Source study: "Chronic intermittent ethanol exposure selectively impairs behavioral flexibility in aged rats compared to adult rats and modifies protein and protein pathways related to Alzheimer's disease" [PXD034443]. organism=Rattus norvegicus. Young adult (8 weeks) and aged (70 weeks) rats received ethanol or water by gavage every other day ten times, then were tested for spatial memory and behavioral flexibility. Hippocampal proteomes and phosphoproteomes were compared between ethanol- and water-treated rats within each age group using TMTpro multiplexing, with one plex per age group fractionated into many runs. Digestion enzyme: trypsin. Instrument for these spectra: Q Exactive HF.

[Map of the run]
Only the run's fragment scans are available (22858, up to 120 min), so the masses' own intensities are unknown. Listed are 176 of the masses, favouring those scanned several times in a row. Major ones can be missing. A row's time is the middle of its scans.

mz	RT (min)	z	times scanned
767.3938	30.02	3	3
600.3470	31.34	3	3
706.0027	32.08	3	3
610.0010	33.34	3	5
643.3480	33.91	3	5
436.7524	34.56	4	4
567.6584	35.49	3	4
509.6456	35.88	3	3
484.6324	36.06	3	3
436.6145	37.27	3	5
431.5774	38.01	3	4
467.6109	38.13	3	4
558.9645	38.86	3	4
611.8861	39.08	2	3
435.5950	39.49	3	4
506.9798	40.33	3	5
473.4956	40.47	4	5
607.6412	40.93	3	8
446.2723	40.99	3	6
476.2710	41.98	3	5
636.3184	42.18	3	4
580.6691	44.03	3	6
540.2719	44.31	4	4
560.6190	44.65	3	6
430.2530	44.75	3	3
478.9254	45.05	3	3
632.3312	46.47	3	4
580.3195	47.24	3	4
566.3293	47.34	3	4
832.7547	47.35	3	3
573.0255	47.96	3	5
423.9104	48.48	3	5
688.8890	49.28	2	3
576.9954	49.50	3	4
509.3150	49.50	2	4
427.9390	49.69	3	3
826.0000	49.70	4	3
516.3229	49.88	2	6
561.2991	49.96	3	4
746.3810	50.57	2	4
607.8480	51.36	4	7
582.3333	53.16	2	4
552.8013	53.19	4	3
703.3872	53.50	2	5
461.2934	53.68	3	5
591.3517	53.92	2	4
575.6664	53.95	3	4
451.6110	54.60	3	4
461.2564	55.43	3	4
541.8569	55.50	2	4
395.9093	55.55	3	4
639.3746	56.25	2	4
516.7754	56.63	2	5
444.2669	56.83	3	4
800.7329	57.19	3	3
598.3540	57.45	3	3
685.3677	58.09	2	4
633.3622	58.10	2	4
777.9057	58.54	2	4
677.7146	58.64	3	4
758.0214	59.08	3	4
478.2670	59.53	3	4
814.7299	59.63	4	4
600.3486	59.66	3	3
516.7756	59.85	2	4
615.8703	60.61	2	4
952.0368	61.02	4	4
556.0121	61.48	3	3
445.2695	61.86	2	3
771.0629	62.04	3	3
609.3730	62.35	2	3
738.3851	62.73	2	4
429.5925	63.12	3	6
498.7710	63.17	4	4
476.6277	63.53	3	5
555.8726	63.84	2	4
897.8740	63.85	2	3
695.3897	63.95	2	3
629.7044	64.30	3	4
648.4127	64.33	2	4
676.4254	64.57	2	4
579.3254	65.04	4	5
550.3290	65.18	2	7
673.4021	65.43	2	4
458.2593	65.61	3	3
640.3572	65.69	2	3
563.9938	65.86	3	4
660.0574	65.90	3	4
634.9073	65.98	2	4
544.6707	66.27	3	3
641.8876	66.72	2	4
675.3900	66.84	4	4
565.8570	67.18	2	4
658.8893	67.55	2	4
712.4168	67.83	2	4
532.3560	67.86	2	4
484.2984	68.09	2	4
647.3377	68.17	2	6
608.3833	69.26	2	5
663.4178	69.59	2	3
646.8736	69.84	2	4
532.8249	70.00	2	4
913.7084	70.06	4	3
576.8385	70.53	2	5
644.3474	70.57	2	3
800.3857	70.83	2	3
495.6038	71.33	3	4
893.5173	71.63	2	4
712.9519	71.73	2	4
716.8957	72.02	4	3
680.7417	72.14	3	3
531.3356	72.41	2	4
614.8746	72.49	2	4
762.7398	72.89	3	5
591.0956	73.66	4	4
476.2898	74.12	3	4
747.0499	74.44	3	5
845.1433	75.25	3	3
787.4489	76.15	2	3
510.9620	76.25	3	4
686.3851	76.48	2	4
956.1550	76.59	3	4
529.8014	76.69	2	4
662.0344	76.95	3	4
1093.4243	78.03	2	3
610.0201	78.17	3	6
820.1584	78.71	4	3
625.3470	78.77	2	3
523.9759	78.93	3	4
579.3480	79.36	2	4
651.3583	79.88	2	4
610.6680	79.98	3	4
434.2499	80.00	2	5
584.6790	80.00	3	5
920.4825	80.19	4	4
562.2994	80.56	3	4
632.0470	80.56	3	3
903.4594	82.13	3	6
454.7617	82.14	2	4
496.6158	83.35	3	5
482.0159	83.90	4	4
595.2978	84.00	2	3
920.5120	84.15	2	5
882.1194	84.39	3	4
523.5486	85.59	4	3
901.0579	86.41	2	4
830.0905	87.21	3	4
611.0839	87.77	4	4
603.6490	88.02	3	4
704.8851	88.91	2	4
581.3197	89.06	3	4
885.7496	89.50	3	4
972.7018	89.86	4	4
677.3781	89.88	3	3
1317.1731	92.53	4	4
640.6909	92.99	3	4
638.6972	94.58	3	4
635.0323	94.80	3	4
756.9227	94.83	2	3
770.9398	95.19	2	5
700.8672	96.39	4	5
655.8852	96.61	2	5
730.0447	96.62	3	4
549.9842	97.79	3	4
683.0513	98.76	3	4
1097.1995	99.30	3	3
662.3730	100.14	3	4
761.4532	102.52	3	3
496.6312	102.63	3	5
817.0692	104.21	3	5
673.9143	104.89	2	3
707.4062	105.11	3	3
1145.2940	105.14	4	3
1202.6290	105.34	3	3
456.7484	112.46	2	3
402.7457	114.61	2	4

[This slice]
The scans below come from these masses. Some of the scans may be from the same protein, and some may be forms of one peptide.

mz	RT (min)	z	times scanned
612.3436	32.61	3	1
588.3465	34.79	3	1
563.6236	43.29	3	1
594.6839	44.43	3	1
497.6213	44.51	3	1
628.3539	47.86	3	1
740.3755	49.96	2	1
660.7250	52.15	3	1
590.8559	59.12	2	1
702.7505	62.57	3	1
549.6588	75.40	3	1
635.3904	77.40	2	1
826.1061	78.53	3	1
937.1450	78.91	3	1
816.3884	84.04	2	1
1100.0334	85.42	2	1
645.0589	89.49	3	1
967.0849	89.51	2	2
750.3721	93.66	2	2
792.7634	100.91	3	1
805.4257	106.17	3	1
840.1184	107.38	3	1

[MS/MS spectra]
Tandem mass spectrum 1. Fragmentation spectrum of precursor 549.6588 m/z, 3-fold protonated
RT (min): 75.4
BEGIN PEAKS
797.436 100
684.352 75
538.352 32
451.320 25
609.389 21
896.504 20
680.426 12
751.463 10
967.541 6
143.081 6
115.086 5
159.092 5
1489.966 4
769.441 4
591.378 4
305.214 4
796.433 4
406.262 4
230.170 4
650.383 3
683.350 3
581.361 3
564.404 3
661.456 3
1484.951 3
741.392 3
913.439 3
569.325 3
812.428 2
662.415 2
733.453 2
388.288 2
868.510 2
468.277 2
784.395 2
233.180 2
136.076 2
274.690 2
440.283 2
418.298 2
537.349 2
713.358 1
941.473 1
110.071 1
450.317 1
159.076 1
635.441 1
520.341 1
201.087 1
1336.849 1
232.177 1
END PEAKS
Rank 1: (+304.21)-TYDLVAAASK(+304.21)
Assignment confidence: 99%
Peak annotations:
int AA-CO 115.086
imm Y 136.076
int AA 143.081
int AS 159.076
cleaved tag 305.214
b1+ 406.262
y1+ 451.320
y2-H2O+ 520.341
y2+ 538.352
b2+ 569.325
y3-H2O+ 591.378
y3+ 609.389
y4-H2O+ 662.415
y4+ 680.426
b3+ 684.352
y5-H2O+ 733.453
y5+ 751.463
a4+ 769.441
b4+ 797.436
a5+ 868.510
b5+ 896.504
b6+ 967.541

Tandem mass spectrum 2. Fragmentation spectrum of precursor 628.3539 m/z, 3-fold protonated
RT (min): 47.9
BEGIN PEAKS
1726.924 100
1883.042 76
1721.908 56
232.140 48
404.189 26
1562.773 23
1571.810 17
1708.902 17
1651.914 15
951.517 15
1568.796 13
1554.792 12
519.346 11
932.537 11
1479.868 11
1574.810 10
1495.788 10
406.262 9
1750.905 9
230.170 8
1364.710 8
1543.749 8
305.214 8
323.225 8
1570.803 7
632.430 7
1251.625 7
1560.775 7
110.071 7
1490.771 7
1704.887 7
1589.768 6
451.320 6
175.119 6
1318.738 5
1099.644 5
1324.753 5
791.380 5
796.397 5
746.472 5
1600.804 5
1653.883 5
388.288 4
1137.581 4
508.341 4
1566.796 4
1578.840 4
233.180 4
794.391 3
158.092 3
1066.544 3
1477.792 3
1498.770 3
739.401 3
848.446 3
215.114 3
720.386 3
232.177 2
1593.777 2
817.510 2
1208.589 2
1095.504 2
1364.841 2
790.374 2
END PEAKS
Rank 1: (+304.21)-TIINADK(+304.21)DGDGR
Assignment confidence: 99%
Peak annotations:
y1-NH3+ 158.092
y1+ 175.119
y2-NH3+ 215.114
y2+ 232.140
cleaved tag 305.214
y4+ 404.189
b1+ 406.262
b2+ 519.346
b3+ 632.430
int DK(+304.21)DG 720.386
y11++ 739.401
b4+ 746.472
b5+ 817.510
b6+ 932.537
y6+ 951.517
y7+ 1066.544
y8+ 1137.581
y9+ 1251.625
y10+ 1364.710
b7+ 1364.841
y11+ 1477.792
b8+ 1479.868
b10+ 1651.914
precursor+ 1883.042

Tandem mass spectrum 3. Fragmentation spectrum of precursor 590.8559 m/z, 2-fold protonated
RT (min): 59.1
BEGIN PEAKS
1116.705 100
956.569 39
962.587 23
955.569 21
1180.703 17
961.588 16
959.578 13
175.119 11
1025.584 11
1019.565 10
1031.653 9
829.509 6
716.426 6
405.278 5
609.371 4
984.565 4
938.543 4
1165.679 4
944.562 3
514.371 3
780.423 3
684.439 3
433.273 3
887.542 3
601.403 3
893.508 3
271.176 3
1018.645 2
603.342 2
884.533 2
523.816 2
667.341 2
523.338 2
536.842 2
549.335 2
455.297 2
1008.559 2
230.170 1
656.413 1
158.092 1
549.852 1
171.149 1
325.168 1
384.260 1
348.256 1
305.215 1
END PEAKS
Rank 1: (+304.21)-QM(+15.99)SLLLR
Assignment confidence: 90%
Peak annotations:
y1-NH3+ 158.092
y1+ 175.119
y2-NH3+ 271.176
cleaved tag 305.215
y3-NH3+ 384.260
a1+ 405.278
b1+ 433.273
y4+ 514.371
y5+ 601.403
b3-CH4SO+ 603.342
b3+ 667.341
y6-CH4SO+ 684.439
b4-CH4SO+ 716.426
b4+ 780.423
b5-CH4SO+ 829.509
b5+ 893.508
precursor+ 1180.703

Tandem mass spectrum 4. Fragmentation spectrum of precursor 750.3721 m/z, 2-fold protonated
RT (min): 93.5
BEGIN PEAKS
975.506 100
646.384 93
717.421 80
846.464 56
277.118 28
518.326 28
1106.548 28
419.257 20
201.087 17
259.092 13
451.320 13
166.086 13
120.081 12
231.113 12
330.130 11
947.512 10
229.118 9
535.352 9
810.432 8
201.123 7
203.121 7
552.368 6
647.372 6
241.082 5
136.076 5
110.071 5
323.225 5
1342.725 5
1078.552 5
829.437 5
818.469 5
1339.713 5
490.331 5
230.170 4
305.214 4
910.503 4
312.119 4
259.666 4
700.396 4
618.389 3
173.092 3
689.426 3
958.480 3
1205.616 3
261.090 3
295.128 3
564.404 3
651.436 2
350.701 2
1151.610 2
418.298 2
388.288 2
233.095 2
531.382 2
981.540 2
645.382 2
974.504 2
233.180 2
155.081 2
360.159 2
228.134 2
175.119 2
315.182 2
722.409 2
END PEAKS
Rank 1: (+304.21)-NVQAEEMVEF
Assignment confidence: 99%
Peak annotations:
imm F 120.081
y1+ 166.086
int AE-CO 173.092
int AE 201.087
int VE-CO 201.123
int VQ 228.134
int VE 229.118
int EM-CO 233.095
int EE-H2O 241.082
int EE 259.092
int EM 261.090
y2-H2O+ 277.118
y2+ 295.128
cleaved tag 305.214
int AEE-H2O 312.119
int AEE 330.130
int EMV 360.159
b1+ 419.257
a2+ 490.331
b2+ 518.326
a3+ 618.389
b3+ 646.384
a4+ 689.426
b4-NH3+ 700.396
b4+ 717.421
a5+ 818.469
b5-NH3+ 829.437
b5+ 846.464
a6+ 947.512
b6-NH3+ 958.480
b6+ 975.506
a7+ 1078.552
b7+ 1106.548
b8+ 1205.616

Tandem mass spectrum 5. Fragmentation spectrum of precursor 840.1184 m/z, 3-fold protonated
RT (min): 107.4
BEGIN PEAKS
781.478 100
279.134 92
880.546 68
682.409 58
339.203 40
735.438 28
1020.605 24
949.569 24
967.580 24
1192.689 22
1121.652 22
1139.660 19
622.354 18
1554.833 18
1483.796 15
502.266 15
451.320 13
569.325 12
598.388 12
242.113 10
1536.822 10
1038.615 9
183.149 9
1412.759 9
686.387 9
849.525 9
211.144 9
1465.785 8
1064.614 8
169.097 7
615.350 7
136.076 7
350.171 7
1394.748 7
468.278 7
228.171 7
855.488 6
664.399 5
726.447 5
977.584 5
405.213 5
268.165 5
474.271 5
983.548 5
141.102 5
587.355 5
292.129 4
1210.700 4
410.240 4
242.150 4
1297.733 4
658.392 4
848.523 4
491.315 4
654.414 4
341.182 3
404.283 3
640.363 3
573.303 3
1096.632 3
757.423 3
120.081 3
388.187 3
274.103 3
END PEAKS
Rank 1: (+304.21)-YTIVVSATASDAAPLQYLAPY
Assignment confidence: 99%
Peak annotations:
imm Y 136.076
int AP-CO 141.102
int AP 169.097
int PL-CO 183.149
int PL 211.144
int LQ 242.150
int ASD 274.103
y2+ 279.134
int QY 292.129
int PLQ 339.203
y3+ 350.171
int LQY 405.213
int APLQ 410.240
b1+ 468.278
int PLQY 502.266
b2+ 569.325
int PLQYL 615.350
a3+ 654.414
b3-H2O+ 664.399
b3+ 682.409
int PLQYLA 686.387
b4+ 781.478
b5+ 880.546
b6-H2O+ 949.569
b6+ 967.580
b7-H2O+ 1020.605
b7+ 1038.615
b8-H2O+ 1121.652
b8+ 1139.660
b9-H2O+ 1192.689
b9+ 1210.700
b10+ 1297.733
b11-H2O+ 1394.748
b11+ 1412.759
b12-H2O+ 1465.785
b12+ 1483.796
b13-H2O+ 1536.822
b13+ 1554.833

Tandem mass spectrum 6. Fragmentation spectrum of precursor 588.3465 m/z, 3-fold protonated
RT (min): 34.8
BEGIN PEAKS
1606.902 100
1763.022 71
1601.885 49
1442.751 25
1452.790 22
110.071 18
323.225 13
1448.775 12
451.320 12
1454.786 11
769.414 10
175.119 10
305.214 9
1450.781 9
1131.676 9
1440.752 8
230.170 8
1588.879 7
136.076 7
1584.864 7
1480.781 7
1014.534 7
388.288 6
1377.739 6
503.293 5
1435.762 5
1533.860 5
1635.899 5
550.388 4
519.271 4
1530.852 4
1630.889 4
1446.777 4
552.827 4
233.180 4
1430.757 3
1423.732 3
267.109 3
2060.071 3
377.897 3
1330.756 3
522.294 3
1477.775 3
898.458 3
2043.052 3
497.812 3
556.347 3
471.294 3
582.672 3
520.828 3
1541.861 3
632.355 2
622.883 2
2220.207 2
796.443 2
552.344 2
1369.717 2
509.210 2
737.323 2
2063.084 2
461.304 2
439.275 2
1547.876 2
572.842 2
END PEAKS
Rank 1: (+304.21)-QK(+304.21)EHIAC(+57.02)LR
Assignment confidence: 90%
Peak annotations:
imm H 110.071
y1+ 175.119
cleaved tag 305.214
b3++ 497.812
y4+ 519.271
precursor-NH3+++ 582.672
b5++ 622.883
y5+ 632.355
y6+ 769.414
y7+ 898.458
b4+ 1131.676
y8+ 1330.756
precursor+ 1763.022

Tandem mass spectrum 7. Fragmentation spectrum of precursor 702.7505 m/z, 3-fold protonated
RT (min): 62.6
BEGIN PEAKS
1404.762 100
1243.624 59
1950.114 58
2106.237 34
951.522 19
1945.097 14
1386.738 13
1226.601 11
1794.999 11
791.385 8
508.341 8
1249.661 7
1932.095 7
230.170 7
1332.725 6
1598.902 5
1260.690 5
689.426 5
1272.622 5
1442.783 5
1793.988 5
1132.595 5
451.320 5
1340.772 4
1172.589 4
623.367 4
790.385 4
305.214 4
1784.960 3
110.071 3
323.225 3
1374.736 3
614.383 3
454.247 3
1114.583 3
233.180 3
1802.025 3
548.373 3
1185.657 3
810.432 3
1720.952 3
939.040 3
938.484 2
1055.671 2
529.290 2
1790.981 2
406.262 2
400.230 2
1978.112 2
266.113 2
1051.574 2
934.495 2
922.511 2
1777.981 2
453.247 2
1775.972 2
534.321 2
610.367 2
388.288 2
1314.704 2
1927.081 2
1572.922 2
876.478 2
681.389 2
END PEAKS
Rank 1: (+304.21)-TQFEQLK(+304.21)DGK(+304.21)
Assignment confidence: 90%
Peak annotations:
cleaved tag 305.214
b1+ 406.262
y1+ 451.320
y2+ 508.341
b2+ 534.321
y3+ 623.367
b3+ 681.389
b4+ 810.432
b5+ 938.484
b6+ 1051.574
y4+ 1055.671
y8+ 1572.922
b8+ 1598.902
precursor+ 2106.237

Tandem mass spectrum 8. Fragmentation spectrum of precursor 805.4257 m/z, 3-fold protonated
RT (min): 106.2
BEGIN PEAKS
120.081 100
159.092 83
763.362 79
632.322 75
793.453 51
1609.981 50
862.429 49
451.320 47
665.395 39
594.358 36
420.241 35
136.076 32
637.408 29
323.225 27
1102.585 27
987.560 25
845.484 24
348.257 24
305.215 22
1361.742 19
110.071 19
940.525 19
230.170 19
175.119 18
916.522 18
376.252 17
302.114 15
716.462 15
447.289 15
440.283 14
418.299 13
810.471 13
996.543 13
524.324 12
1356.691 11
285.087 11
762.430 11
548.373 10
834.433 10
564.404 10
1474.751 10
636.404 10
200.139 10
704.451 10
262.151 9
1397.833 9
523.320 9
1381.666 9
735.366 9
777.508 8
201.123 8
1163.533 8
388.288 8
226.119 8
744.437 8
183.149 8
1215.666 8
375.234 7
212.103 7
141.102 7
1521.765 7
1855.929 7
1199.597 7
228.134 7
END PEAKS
Rank 1: (+304.21)-AAFAQFGSDLDAATQQLLSR
Assignment confidence: 99%
Peak annotations:
imm F 120.081
y1+ 175.119
y2+ 262.151
cleaved tag 305.215
a1+ 348.257
y3+ 375.234
b1+ 376.252
b2+ 447.289
b3+ 594.358
b4+ 665.395
y6+ 744.437
b5+ 793.453
y7+ 845.484
y8+ 916.522
b6+ 940.525
y9+ 987.560
y10+ 1102.585
b9+ 1199.597
y11+ 1215.666
y14+ 1474.751

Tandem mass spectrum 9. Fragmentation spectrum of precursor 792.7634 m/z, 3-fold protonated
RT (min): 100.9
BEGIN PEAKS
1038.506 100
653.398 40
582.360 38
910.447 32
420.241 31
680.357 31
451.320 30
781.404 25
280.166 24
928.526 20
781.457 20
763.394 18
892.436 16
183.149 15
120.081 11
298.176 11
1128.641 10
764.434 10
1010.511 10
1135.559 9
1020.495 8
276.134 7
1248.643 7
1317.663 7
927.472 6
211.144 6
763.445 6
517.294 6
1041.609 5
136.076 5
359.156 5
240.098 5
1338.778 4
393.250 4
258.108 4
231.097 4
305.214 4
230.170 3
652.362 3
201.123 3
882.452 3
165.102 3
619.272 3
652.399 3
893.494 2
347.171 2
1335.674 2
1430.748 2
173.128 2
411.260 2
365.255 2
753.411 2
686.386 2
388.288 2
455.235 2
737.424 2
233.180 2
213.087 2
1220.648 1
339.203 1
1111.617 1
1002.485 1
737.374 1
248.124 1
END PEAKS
Rank 1: (+304.21)-DPYTEQPISLFQAMK(+304.21)
Assignment confidence: 99%
Peak annotations:
imm F 120.081
imm Y 136.076
int IS-CO 173.128
int PI-CO 183.149
int IS 201.123
int PI 211.144
int TE-H2O 213.087
int TE 231.097
int EQ-H2O 240.098
int EQ 258.108
int FQ 276.134
int PIS-H2O 280.166
int PIS 298.176
cleaved tag 305.214
int QPI 339.203
int FQA 347.171
int TEQ 359.156
int PISL 411.260
b1+ 420.241
y1+ 451.320
b2+ 517.294
y2+ 582.360
int PYTEQ 619.272
a3+ 652.362
y3+ 653.398
b3+ 680.357
int PISLFQ 686.386
a4+ 753.411
b4-H2O+ 763.394
y4-H2O+ 763.445
y4-NH3+ 764.434
b4+ 781.404
y4+ 781.457
a5+ 882.452
b5-H2O+ 892.436
b5+ 910.447
y5+ 928.526
a6+ 1010.511
b6-H2O+ 1020.495
b6+ 1038.506
y6+ 1041.609
y7-NH3+ 1111.617
y7+ 1128.641
b7+ 1135.559
a8+ 1220.648
b8+ 1248.643
b9-H2O+ 1317.663
b9+ 1335.674
y9+ 1338.778
b10-H2O+ 1430.748

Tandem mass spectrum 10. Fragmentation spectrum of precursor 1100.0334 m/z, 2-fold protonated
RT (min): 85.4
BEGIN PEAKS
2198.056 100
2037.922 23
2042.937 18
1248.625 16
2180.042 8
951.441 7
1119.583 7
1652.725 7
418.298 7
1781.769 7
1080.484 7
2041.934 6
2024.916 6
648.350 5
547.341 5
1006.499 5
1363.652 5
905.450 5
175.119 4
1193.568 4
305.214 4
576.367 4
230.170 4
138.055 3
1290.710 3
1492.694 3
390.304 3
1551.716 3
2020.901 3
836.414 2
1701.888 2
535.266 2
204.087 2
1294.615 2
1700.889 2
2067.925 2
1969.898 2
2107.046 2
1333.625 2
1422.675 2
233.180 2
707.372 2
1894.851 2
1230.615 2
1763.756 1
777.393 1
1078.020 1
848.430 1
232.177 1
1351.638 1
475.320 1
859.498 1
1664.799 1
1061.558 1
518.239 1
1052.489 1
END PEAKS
Rank 1: (+304.21)-LEC(+57.02)EDELTGAEISC(+57.02)LR
Assignment confidence: 99%
Peak annotations:
y1+ 175.119
cleaved tag 305.214
a1+ 390.304
b1+ 418.298
y4-NH3+ 518.239
y4+ 535.266
b2+ 547.341
y5+ 648.350
b3+ 707.372
y6+ 777.393
b4+ 836.414
y7+ 848.430
y8+ 905.450
b5+ 951.441
y9+ 1006.499
a6+ 1052.489
b6+ 1080.484
y10+ 1119.583
b7+ 1193.568
y11-H2O+ 1230.615
y11+ 1248.625
b8+ 1294.615
b9-H2O+ 1333.625
b9+ 1351.638
y12+ 1363.652
b10+ 1422.675
y13+ 1492.694
b11+ 1551.716
y14+ 1652.725
b12+ 1664.799
y15-H2O+ 1763.756
y15+ 1781.769

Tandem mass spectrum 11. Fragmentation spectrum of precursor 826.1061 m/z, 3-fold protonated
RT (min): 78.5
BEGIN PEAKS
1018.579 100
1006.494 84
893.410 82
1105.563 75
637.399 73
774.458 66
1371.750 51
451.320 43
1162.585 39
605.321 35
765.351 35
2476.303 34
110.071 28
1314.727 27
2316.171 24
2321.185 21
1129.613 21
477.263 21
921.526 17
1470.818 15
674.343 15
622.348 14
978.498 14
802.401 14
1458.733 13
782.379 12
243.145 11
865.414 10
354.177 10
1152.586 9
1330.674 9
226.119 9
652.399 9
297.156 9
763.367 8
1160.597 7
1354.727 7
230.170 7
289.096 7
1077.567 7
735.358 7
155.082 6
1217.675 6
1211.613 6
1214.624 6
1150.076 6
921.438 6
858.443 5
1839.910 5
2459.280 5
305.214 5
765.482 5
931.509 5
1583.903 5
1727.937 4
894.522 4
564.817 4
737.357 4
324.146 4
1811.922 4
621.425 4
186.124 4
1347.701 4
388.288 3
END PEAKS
Rank 1: (+304.21)-GDQC(+57.02)QLVGPAQPFHWK(+304.21)
Assignment confidence: 99%
Peak annotations:
imm H 110.071
int GP 155.082
int QP 226.119
int QC(+57.02) 289.096
int PAQ 297.156
cleaved tag 305.214
int HW 324.146
int GPAQ 354.177
y1+ 451.320
b2+ 477.263
b3+ 605.321
y2+ 637.399
a4+ 737.357
b4+ 765.351
y3+ 774.458
a5+ 865.414
b5+ 893.410
y4+ 921.526
a6+ 978.498
b6+ 1006.494
y5+ 1018.579
a7+ 1077.567
b7+ 1105.563
y6-NH3+ 1129.613
b8+ 1162.585
y7+ 1217.675
y8+ 1314.727
b10+ 1330.674
y9-NH3+ 1354.727
y9+ 1371.750
b11+ 1458.733
y10+ 1470.818
y11+ 1583.903
a14+ 1811.922
b14+ 1839.910
precursor+ 2476.303

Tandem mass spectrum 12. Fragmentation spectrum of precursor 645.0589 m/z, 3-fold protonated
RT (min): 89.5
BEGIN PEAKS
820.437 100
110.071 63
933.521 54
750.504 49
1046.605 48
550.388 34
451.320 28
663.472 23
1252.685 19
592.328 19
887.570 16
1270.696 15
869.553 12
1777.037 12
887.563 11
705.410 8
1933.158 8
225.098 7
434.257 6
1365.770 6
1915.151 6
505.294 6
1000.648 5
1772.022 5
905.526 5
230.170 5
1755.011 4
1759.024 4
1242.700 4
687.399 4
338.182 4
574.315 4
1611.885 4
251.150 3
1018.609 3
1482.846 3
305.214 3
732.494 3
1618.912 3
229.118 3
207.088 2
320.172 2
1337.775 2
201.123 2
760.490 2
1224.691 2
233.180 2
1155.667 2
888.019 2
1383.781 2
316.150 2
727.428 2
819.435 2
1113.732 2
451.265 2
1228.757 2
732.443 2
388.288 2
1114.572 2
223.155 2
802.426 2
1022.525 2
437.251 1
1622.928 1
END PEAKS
Rank 1: (+304.21)-EASIDILHSIVK(+304.21)
Assignment confidence: 99%
Peak annotations:
imm H 110.071
int SI 201.123
int HS-H2O 207.088
int LH-CO 223.155
int HS 225.098
int ID 229.118
int LH 251.150
cleaved tag 305.214
int SID 316.150
int LHS-H2O 320.172
int LHS 338.182
b1+ 434.257
int HSIV 437.251
int ILHS 451.265
y1+ 451.320
b2+ 505.294
y2+ 550.388
b3-H2O+ 574.315
b3+ 592.328
y3+ 663.472
b4-H2O+ 687.399
b4+ 705.410
y4-H2O+ 732.494
y4+ 750.504
b5-H2O+ 802.426
b5+ 820.437
y5-H2O+ 869.553
y5+ 887.563
a6+ 905.526
b6+ 933.521
y6+ 1000.648
a7+ 1018.609
b7+ 1046.605
y7+ 1113.732
y8+ 1228.757
a9+ 1242.700
b9-H2O+ 1252.685
b9+ 1270.696
b10-H2O+ 1365.770
b10+ 1383.781
b11+ 1482.846
precursor+ 1933.158

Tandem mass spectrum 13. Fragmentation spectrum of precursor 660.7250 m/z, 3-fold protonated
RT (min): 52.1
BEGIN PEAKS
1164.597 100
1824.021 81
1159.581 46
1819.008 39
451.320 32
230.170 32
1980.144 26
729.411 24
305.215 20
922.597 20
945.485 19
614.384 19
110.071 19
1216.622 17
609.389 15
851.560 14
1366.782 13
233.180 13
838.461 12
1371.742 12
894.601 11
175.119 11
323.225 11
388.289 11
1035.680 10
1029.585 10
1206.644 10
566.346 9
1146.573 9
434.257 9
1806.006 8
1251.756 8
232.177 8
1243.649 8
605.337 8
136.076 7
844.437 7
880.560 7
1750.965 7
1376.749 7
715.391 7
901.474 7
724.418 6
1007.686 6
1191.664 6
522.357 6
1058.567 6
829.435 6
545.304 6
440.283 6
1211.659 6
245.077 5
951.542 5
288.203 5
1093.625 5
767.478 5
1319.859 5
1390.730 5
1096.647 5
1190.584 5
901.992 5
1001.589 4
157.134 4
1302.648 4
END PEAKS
Rank 1: (+304.21)-K(+304.21)NAITDDYK(+304.21)
Assignment confidence: 99%
Peak annotations:
imm Y 136.076
cleaved tag 305.215
y1+ 451.320
y2+ 614.384
y3+ 729.411
y4+ 844.437
b2+ 851.560
a3+ 894.601
b3+ 922.597
y5+ 945.485
a4+ 1007.686
b4+ 1035.680
y6+ 1058.567
y8+ 1243.649
b6+ 1251.756
b7+ 1366.782

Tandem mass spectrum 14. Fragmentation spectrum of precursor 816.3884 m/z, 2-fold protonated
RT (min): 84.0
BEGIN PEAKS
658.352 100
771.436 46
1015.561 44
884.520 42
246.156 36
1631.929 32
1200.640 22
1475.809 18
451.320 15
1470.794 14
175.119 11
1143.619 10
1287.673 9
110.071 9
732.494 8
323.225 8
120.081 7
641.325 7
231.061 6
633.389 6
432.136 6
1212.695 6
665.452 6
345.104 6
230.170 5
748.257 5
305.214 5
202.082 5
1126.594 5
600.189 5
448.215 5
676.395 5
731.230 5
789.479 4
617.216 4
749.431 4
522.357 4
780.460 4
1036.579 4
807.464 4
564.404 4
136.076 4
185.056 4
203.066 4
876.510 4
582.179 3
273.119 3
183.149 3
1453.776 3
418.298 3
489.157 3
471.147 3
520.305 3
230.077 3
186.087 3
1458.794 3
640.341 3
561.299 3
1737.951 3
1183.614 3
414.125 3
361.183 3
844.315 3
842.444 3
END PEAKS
Rank 1: DDNSGQMLLPLSDAR
Assignment confidence: 99%
Peak annotations:
y1+ 175.119
int GQ 186.087
int NS 202.082
a2+ 203.066
int DN 230.077
b2+ 231.061
y2+ 246.156
int SGQ 273.119
b3+ 345.104
y3+ 361.183
b4-H2O+ 414.125
b4+ 432.136
y4+ 448.215
b5-H2O+ 471.147
b5+ 489.157
y5+ 561.299
b6-NH3+ 600.189
b6+ 617.216
y6-H2O+ 640.341
y6-NH3+ 641.325
y6+ 658.352
b7-NH3+ 731.230
b7+ 748.257
y7+ 771.436
b8-NH3+ 844.315
y8+ 884.520
y9+ 1015.561
y10-NH3+ 1126.594
y10+ 1143.619
y11-NH3+ 1183.614
y11+ 1200.640
y12+ 1287.673

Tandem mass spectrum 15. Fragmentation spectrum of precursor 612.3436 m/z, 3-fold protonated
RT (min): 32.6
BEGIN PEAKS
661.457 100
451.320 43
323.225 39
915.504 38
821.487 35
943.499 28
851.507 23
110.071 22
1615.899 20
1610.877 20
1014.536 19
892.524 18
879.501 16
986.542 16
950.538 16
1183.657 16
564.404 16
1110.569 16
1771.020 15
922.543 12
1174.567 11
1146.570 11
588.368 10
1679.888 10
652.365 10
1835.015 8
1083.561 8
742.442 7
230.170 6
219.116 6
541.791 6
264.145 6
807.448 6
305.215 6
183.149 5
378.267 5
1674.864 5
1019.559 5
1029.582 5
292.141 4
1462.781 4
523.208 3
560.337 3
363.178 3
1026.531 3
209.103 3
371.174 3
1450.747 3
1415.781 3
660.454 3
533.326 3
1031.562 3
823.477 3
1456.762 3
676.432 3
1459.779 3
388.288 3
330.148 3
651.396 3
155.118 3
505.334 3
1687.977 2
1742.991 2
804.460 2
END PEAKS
Rank 1: no confident match

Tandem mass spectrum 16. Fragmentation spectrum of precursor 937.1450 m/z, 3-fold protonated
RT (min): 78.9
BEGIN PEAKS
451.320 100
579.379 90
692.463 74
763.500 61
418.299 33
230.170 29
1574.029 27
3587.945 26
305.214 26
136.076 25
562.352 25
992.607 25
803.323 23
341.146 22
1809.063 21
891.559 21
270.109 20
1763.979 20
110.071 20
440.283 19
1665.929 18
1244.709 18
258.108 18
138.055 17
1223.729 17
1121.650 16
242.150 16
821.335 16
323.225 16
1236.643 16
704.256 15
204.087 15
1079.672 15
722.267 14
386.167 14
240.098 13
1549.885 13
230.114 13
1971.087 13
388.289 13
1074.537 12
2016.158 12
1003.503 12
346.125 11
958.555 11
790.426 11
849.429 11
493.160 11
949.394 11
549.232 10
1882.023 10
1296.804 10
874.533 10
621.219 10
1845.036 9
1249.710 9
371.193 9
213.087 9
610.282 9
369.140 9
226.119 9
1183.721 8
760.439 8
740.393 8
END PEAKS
Rank 1: SEEM(+15.99)QTVQQEQILQETQALQK(+304.21)
Assignment confidence: 99%
Peak annotations:
int QT 230.114
int QE-H2O 240.098
int QI 242.150
int QE 258.108
cleaved tag 305.214
b3+ 346.125
int EQI 371.193
int QQE 386.167
y1+ 451.320
b4+ 493.160
y2-NH3+ 562.352
y2+ 579.379
b5+ 621.219
y3+ 692.463
b6-H2O+ 704.256
b6+ 722.267
y4+ 763.500
b7-H2O+ 803.323
b7+ 821.335
y5-NH3+ 874.533
y5+ 891.559
b8+ 949.394
y6+ 992.607
y7+ 1121.650
y8+ 1249.710
y14-H2O+ 1971.087

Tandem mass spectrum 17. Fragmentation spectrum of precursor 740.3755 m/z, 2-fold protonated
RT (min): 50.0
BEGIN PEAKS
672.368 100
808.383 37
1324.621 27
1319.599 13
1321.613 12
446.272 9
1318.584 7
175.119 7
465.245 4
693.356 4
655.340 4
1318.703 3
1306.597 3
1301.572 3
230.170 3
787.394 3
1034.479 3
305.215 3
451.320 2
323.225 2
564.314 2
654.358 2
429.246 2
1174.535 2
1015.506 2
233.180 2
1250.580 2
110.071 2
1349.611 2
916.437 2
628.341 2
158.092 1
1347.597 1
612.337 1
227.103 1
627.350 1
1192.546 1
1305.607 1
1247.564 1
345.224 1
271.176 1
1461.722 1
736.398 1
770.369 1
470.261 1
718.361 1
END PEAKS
Rank 1: (+304.21)-C(+57.02)VEDPETGLR
Assignment confidence: 99%
Peak annotations:
y1-NH3+ 158.092
y1+ 175.119
int PE 227.103
y2-NH3+ 271.176
cleaved tag 305.215
y3+ 345.224
y4-NH3+ 429.246
y4+ 446.272
b1+ 465.245
b2+ 564.314
y6-H2O+ 654.358
y6-NH3+ 655.340
y6+ 672.368
b3+ 693.356
y7-NH3+ 770.369
y7+ 787.394
b4+ 808.383
y8+ 916.437
y9+ 1015.506
b6+ 1034.479
b8-H2O+ 1174.535
b8+ 1192.546

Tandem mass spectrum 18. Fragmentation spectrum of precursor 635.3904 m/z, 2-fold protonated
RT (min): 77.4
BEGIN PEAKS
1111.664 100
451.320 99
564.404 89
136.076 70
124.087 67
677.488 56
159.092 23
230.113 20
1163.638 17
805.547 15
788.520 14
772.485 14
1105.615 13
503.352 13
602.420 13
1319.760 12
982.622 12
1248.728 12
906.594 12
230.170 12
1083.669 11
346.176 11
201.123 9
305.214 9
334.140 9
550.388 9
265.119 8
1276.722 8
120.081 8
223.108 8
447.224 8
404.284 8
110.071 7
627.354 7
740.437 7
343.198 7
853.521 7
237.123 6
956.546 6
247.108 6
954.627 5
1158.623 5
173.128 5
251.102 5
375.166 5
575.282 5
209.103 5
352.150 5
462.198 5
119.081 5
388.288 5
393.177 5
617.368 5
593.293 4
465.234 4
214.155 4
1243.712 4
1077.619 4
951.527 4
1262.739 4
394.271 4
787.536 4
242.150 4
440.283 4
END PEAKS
Rank 1: LSYTQLLK(+304.21)
Assignment confidence: 99%
Peak annotations:
imm Y 136.076
a2+ 173.128
b2+ 201.123
int QL-CO 214.155
int SY-CO 223.108
int TQ 230.113
int YT-CO 237.123
int QL 242.150
int YT-H2O 247.108
int SY 251.102
int YT 265.119
cleaved tag 305.214
int SYT-H2O 334.140
int TQL 343.198
b3-H2O+ 346.176
int SYT 352.150
int YTQ-H2O 375.166
int YTQ 393.177
b4-H2O+ 447.224
y1+ 451.320
b4+ 465.234
y2+ 564.404
b5-H2O+ 575.282
b5+ 593.293
y3+ 677.488
y4-H2O+ 787.536
y4-NH3+ 788.520
y4+ 805.547
y5+ 906.594

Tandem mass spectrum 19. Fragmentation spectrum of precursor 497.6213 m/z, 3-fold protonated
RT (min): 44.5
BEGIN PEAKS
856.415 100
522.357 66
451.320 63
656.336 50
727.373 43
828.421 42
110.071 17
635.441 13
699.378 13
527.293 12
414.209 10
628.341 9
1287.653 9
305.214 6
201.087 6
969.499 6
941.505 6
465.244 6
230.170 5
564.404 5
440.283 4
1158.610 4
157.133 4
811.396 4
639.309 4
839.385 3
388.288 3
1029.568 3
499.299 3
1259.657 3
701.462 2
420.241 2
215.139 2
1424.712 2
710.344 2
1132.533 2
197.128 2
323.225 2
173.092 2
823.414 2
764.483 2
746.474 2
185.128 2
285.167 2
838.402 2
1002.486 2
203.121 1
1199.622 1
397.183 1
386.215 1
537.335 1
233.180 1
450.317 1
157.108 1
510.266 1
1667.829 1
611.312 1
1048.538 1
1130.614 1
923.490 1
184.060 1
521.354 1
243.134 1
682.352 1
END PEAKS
Rank 1: RQELEAELAK(+304.21)
Assignment confidence: 99%
Peak annotations:
int LA-CO 157.133
int EA-CO 173.092
int LA 185.128
int EA 201.087
int EL-CO 215.139
int EL 243.134
b2+ 285.167
cleaved tag 305.214
a3+ 386.215
b3-NH3+ 397.183
b3+ 414.209
y1+ 451.320
a4+ 499.299
b4-NH3+ 510.266
y2+ 522.357
b4+ 527.293
a5+ 628.341
y3+ 635.441
b5-NH3+ 639.309
b5+ 656.336
a6+ 699.378
b6-NH3+ 710.344
b6+ 727.373
y4-H2O+ 746.474
y4+ 764.483
a7+ 828.421
b7-H2O+ 838.402
b7-NH3+ 839.385
b7+ 856.415
a8+ 941.505
b8+ 969.499

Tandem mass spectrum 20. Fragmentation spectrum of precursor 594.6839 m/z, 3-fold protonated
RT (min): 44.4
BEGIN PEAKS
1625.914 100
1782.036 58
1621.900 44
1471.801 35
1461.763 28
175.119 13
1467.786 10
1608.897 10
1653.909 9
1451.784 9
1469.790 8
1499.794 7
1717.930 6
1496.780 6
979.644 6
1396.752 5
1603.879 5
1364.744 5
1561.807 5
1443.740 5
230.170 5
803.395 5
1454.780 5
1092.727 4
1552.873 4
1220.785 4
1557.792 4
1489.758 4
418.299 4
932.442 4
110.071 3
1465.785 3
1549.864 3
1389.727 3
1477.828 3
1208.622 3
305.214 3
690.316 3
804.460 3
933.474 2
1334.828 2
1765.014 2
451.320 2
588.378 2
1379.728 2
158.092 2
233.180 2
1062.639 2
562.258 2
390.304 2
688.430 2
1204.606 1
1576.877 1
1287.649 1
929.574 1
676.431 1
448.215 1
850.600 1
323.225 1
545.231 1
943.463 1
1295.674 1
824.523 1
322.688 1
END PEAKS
Rank 1: (+304.21)-IK(+304.21)EIQNTGDR
Assignment confidence: 90%
Peak annotations:
y1-NH3+ 158.092
y1+ 175.119
cleaved tag 305.214
a1+ 390.304
b1+ 418.299
y4+ 448.215
y5-NH3+ 545.231
y5+ 562.258
y6+ 690.316
y7+ 803.395
b9++ 804.460
b2+ 850.600
y8+ 932.442
b3+ 979.644
b4+ 1092.727
b5+ 1220.785
b6+ 1334.828
y9+ 1364.744
precursor+ 1782.036

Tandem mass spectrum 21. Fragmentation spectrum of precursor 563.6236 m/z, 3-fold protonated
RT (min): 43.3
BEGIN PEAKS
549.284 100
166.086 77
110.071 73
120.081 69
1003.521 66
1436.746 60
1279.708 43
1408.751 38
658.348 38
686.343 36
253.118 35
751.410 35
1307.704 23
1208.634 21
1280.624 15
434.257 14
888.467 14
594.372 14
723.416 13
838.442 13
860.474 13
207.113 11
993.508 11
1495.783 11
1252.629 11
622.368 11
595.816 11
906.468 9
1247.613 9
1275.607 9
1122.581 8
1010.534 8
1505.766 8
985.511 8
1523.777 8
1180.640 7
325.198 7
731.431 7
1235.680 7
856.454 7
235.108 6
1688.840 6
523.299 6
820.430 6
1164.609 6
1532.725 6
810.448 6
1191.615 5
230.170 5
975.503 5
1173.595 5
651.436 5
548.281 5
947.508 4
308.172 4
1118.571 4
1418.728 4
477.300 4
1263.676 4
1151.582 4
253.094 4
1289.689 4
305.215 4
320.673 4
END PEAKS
Rank 1: (+304.21)-EDHPARPTVESF
Assignment confidence: 99%
Peak annotations:
imm H 110.071
imm F 120.081
y1+ 166.086
y2-H2O+ 235.108
int DH 253.094
y2+ 253.118
cleaved tag 305.215
int PAR 325.198
b1+ 434.257
int PARPT 523.299
b2+ 549.284
b8-H2O++ 595.816
int PARPTV 622.368
a3+ 658.348
b3+ 686.343
y8+ 906.468
y9-H2O+ 985.511
b6-NH3+ 993.508
y9+ 1003.521
b6+ 1010.534
a8+ 1180.640
b8-NH3+ 1191.615
b8+ 1208.634
a9+ 1279.708
b9-H2O+ 1289.689
b9+ 1307.704
a10+ 1408.751
b10-H2O+ 1418.728
b10+ 1436.746
a11+ 1495.783
b11-H2O+ 1505.766
b11+ 1523.777

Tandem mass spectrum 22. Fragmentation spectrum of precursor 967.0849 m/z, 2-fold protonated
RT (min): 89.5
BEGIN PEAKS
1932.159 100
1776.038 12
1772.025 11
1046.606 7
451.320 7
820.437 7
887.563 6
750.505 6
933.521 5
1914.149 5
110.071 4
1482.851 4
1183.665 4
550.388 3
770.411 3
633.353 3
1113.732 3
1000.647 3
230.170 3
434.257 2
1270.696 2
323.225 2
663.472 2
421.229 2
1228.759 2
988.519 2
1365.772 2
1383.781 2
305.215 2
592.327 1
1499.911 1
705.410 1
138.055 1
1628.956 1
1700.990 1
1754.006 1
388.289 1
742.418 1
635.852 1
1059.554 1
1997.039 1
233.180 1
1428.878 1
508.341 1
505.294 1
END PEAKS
Same neutral mass as scan 12, in a different charge state and at about the same time. Recurring here: scan 12's y1+, y2+, y3+, y4+, y5+, y6+, y7+ and y8+.
Rank 1: (+304.21)-EASIDILHSIVK(+304.21)
Assignment confidence: 99%
Peak annotations:
imm H 110.071
cleaved tag 305.215
b1+ 434.257
y1+ 451.320
b2+ 505.294
y2+ 550.388
b3+ 592.327
b9++ 635.852
y3+ 663.472
b4+ 705.410
y4+ 750.505
b5+ 820.437
y5+ 887.563
b6+ 933.521
y6+ 1000.647
b7+ 1046.606
y7+ 1113.732
b8+ 1183.665
y8+ 1228.759
b9+ 1270.696
b10-H2O+ 1365.772
b10+ 1383.781
y10+ 1428.878
b11+ 1482.851
y11+ 1499.911

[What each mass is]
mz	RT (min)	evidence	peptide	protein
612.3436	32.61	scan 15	unassigned	-
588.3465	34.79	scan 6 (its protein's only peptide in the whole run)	(+304.21)-QK(+304.21)EHIAC(+57.02)LR	Lrrfip2 (rests on one peptide)
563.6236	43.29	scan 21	(+304.21)-EDHPARPTVESF	Plec
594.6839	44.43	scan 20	(+304.21)-IK(+304.21)EIQNTGDR	Plec
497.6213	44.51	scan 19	RQELEAELAK(+304.21)	Plec
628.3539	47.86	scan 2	(+304.21)-TIINADK(+304.21)DGDGR	Ppp3r1
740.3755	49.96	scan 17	(+304.21)-C(+57.02)VEDPETGLR	Plec
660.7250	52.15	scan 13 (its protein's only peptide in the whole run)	(+304.21)-K(+304.21)NAITDDYK(+304.21)	Mapkapk2 (rests on one peptide)
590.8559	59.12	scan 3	(+304.21)-QM(+15.99)SLLLR	Atp5f1a
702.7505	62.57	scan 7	(+304.21)-TQFEQLK(+304.21)DGK(+304.21)	Plec
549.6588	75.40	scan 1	(+304.21)-TYDLVAAASK(+304.21)	Gucy1b1
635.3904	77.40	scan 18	LSYTQLLK(+304.21)	Plec
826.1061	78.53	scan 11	(+304.21)-GDQC(+57.02)QLVGPAQPFHWK(+304.21)	Plec
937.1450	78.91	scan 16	SEEM(+15.99)QTVQQEQILQETQALQK(+304.21)	Plec
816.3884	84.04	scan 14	DDNSGQMLLPLSDAR	Plec
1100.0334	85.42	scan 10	(+304.21)-LEC(+57.02)EDELTGAEISC(+57.02)LR	Gucy1b1
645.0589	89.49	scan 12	(+304.21)-EASIDILHSIVK(+304.21)	Psmd11
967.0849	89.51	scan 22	(+304.21)-EASIDILHSIVK(+304.21)	Psmd11
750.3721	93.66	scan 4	(+304.21)-NVQAEEMVEF	Atp5f1a
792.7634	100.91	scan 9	(+304.21)-DPYTEQPISLFQAMK(+304.21)	Plec
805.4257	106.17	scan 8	(+304.21)-AAFAQFGSDLDAATQQLLSR	Atp5f1a
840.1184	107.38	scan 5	(+304.21)-YTIVVSATASDAAPLQYLAPY	Atp5f1a

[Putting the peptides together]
- Scans 1 and 10: 2 peptides of Guanylate cyclase soluble subunit beta-1 (Gucy1b1, P20595). These scans cover residues 48-57 and 290-305 of its 619 residues.
- Scans 3, 4, 5 and 8: 4 peptides of ATP synthase F(1) complex subunit alpha, mitochondrial (Atp5f1a, P15999). These scans cover residues 89-98, 271-291, 323-329 and 444-463 of its 553 residues.
- Scans 7, 9, 11, 14, 16, 17, 18, 19, 20 and 21: 10 peptides of Plectin (Plec, P30427). These scans cover residues 812-821, 825-836, 965-980, 1890-1899, 2613-2633, 3011-3020, 3466-3475, 3913-3927, 3995-4002 and 4007-4021 of its 4687 residues.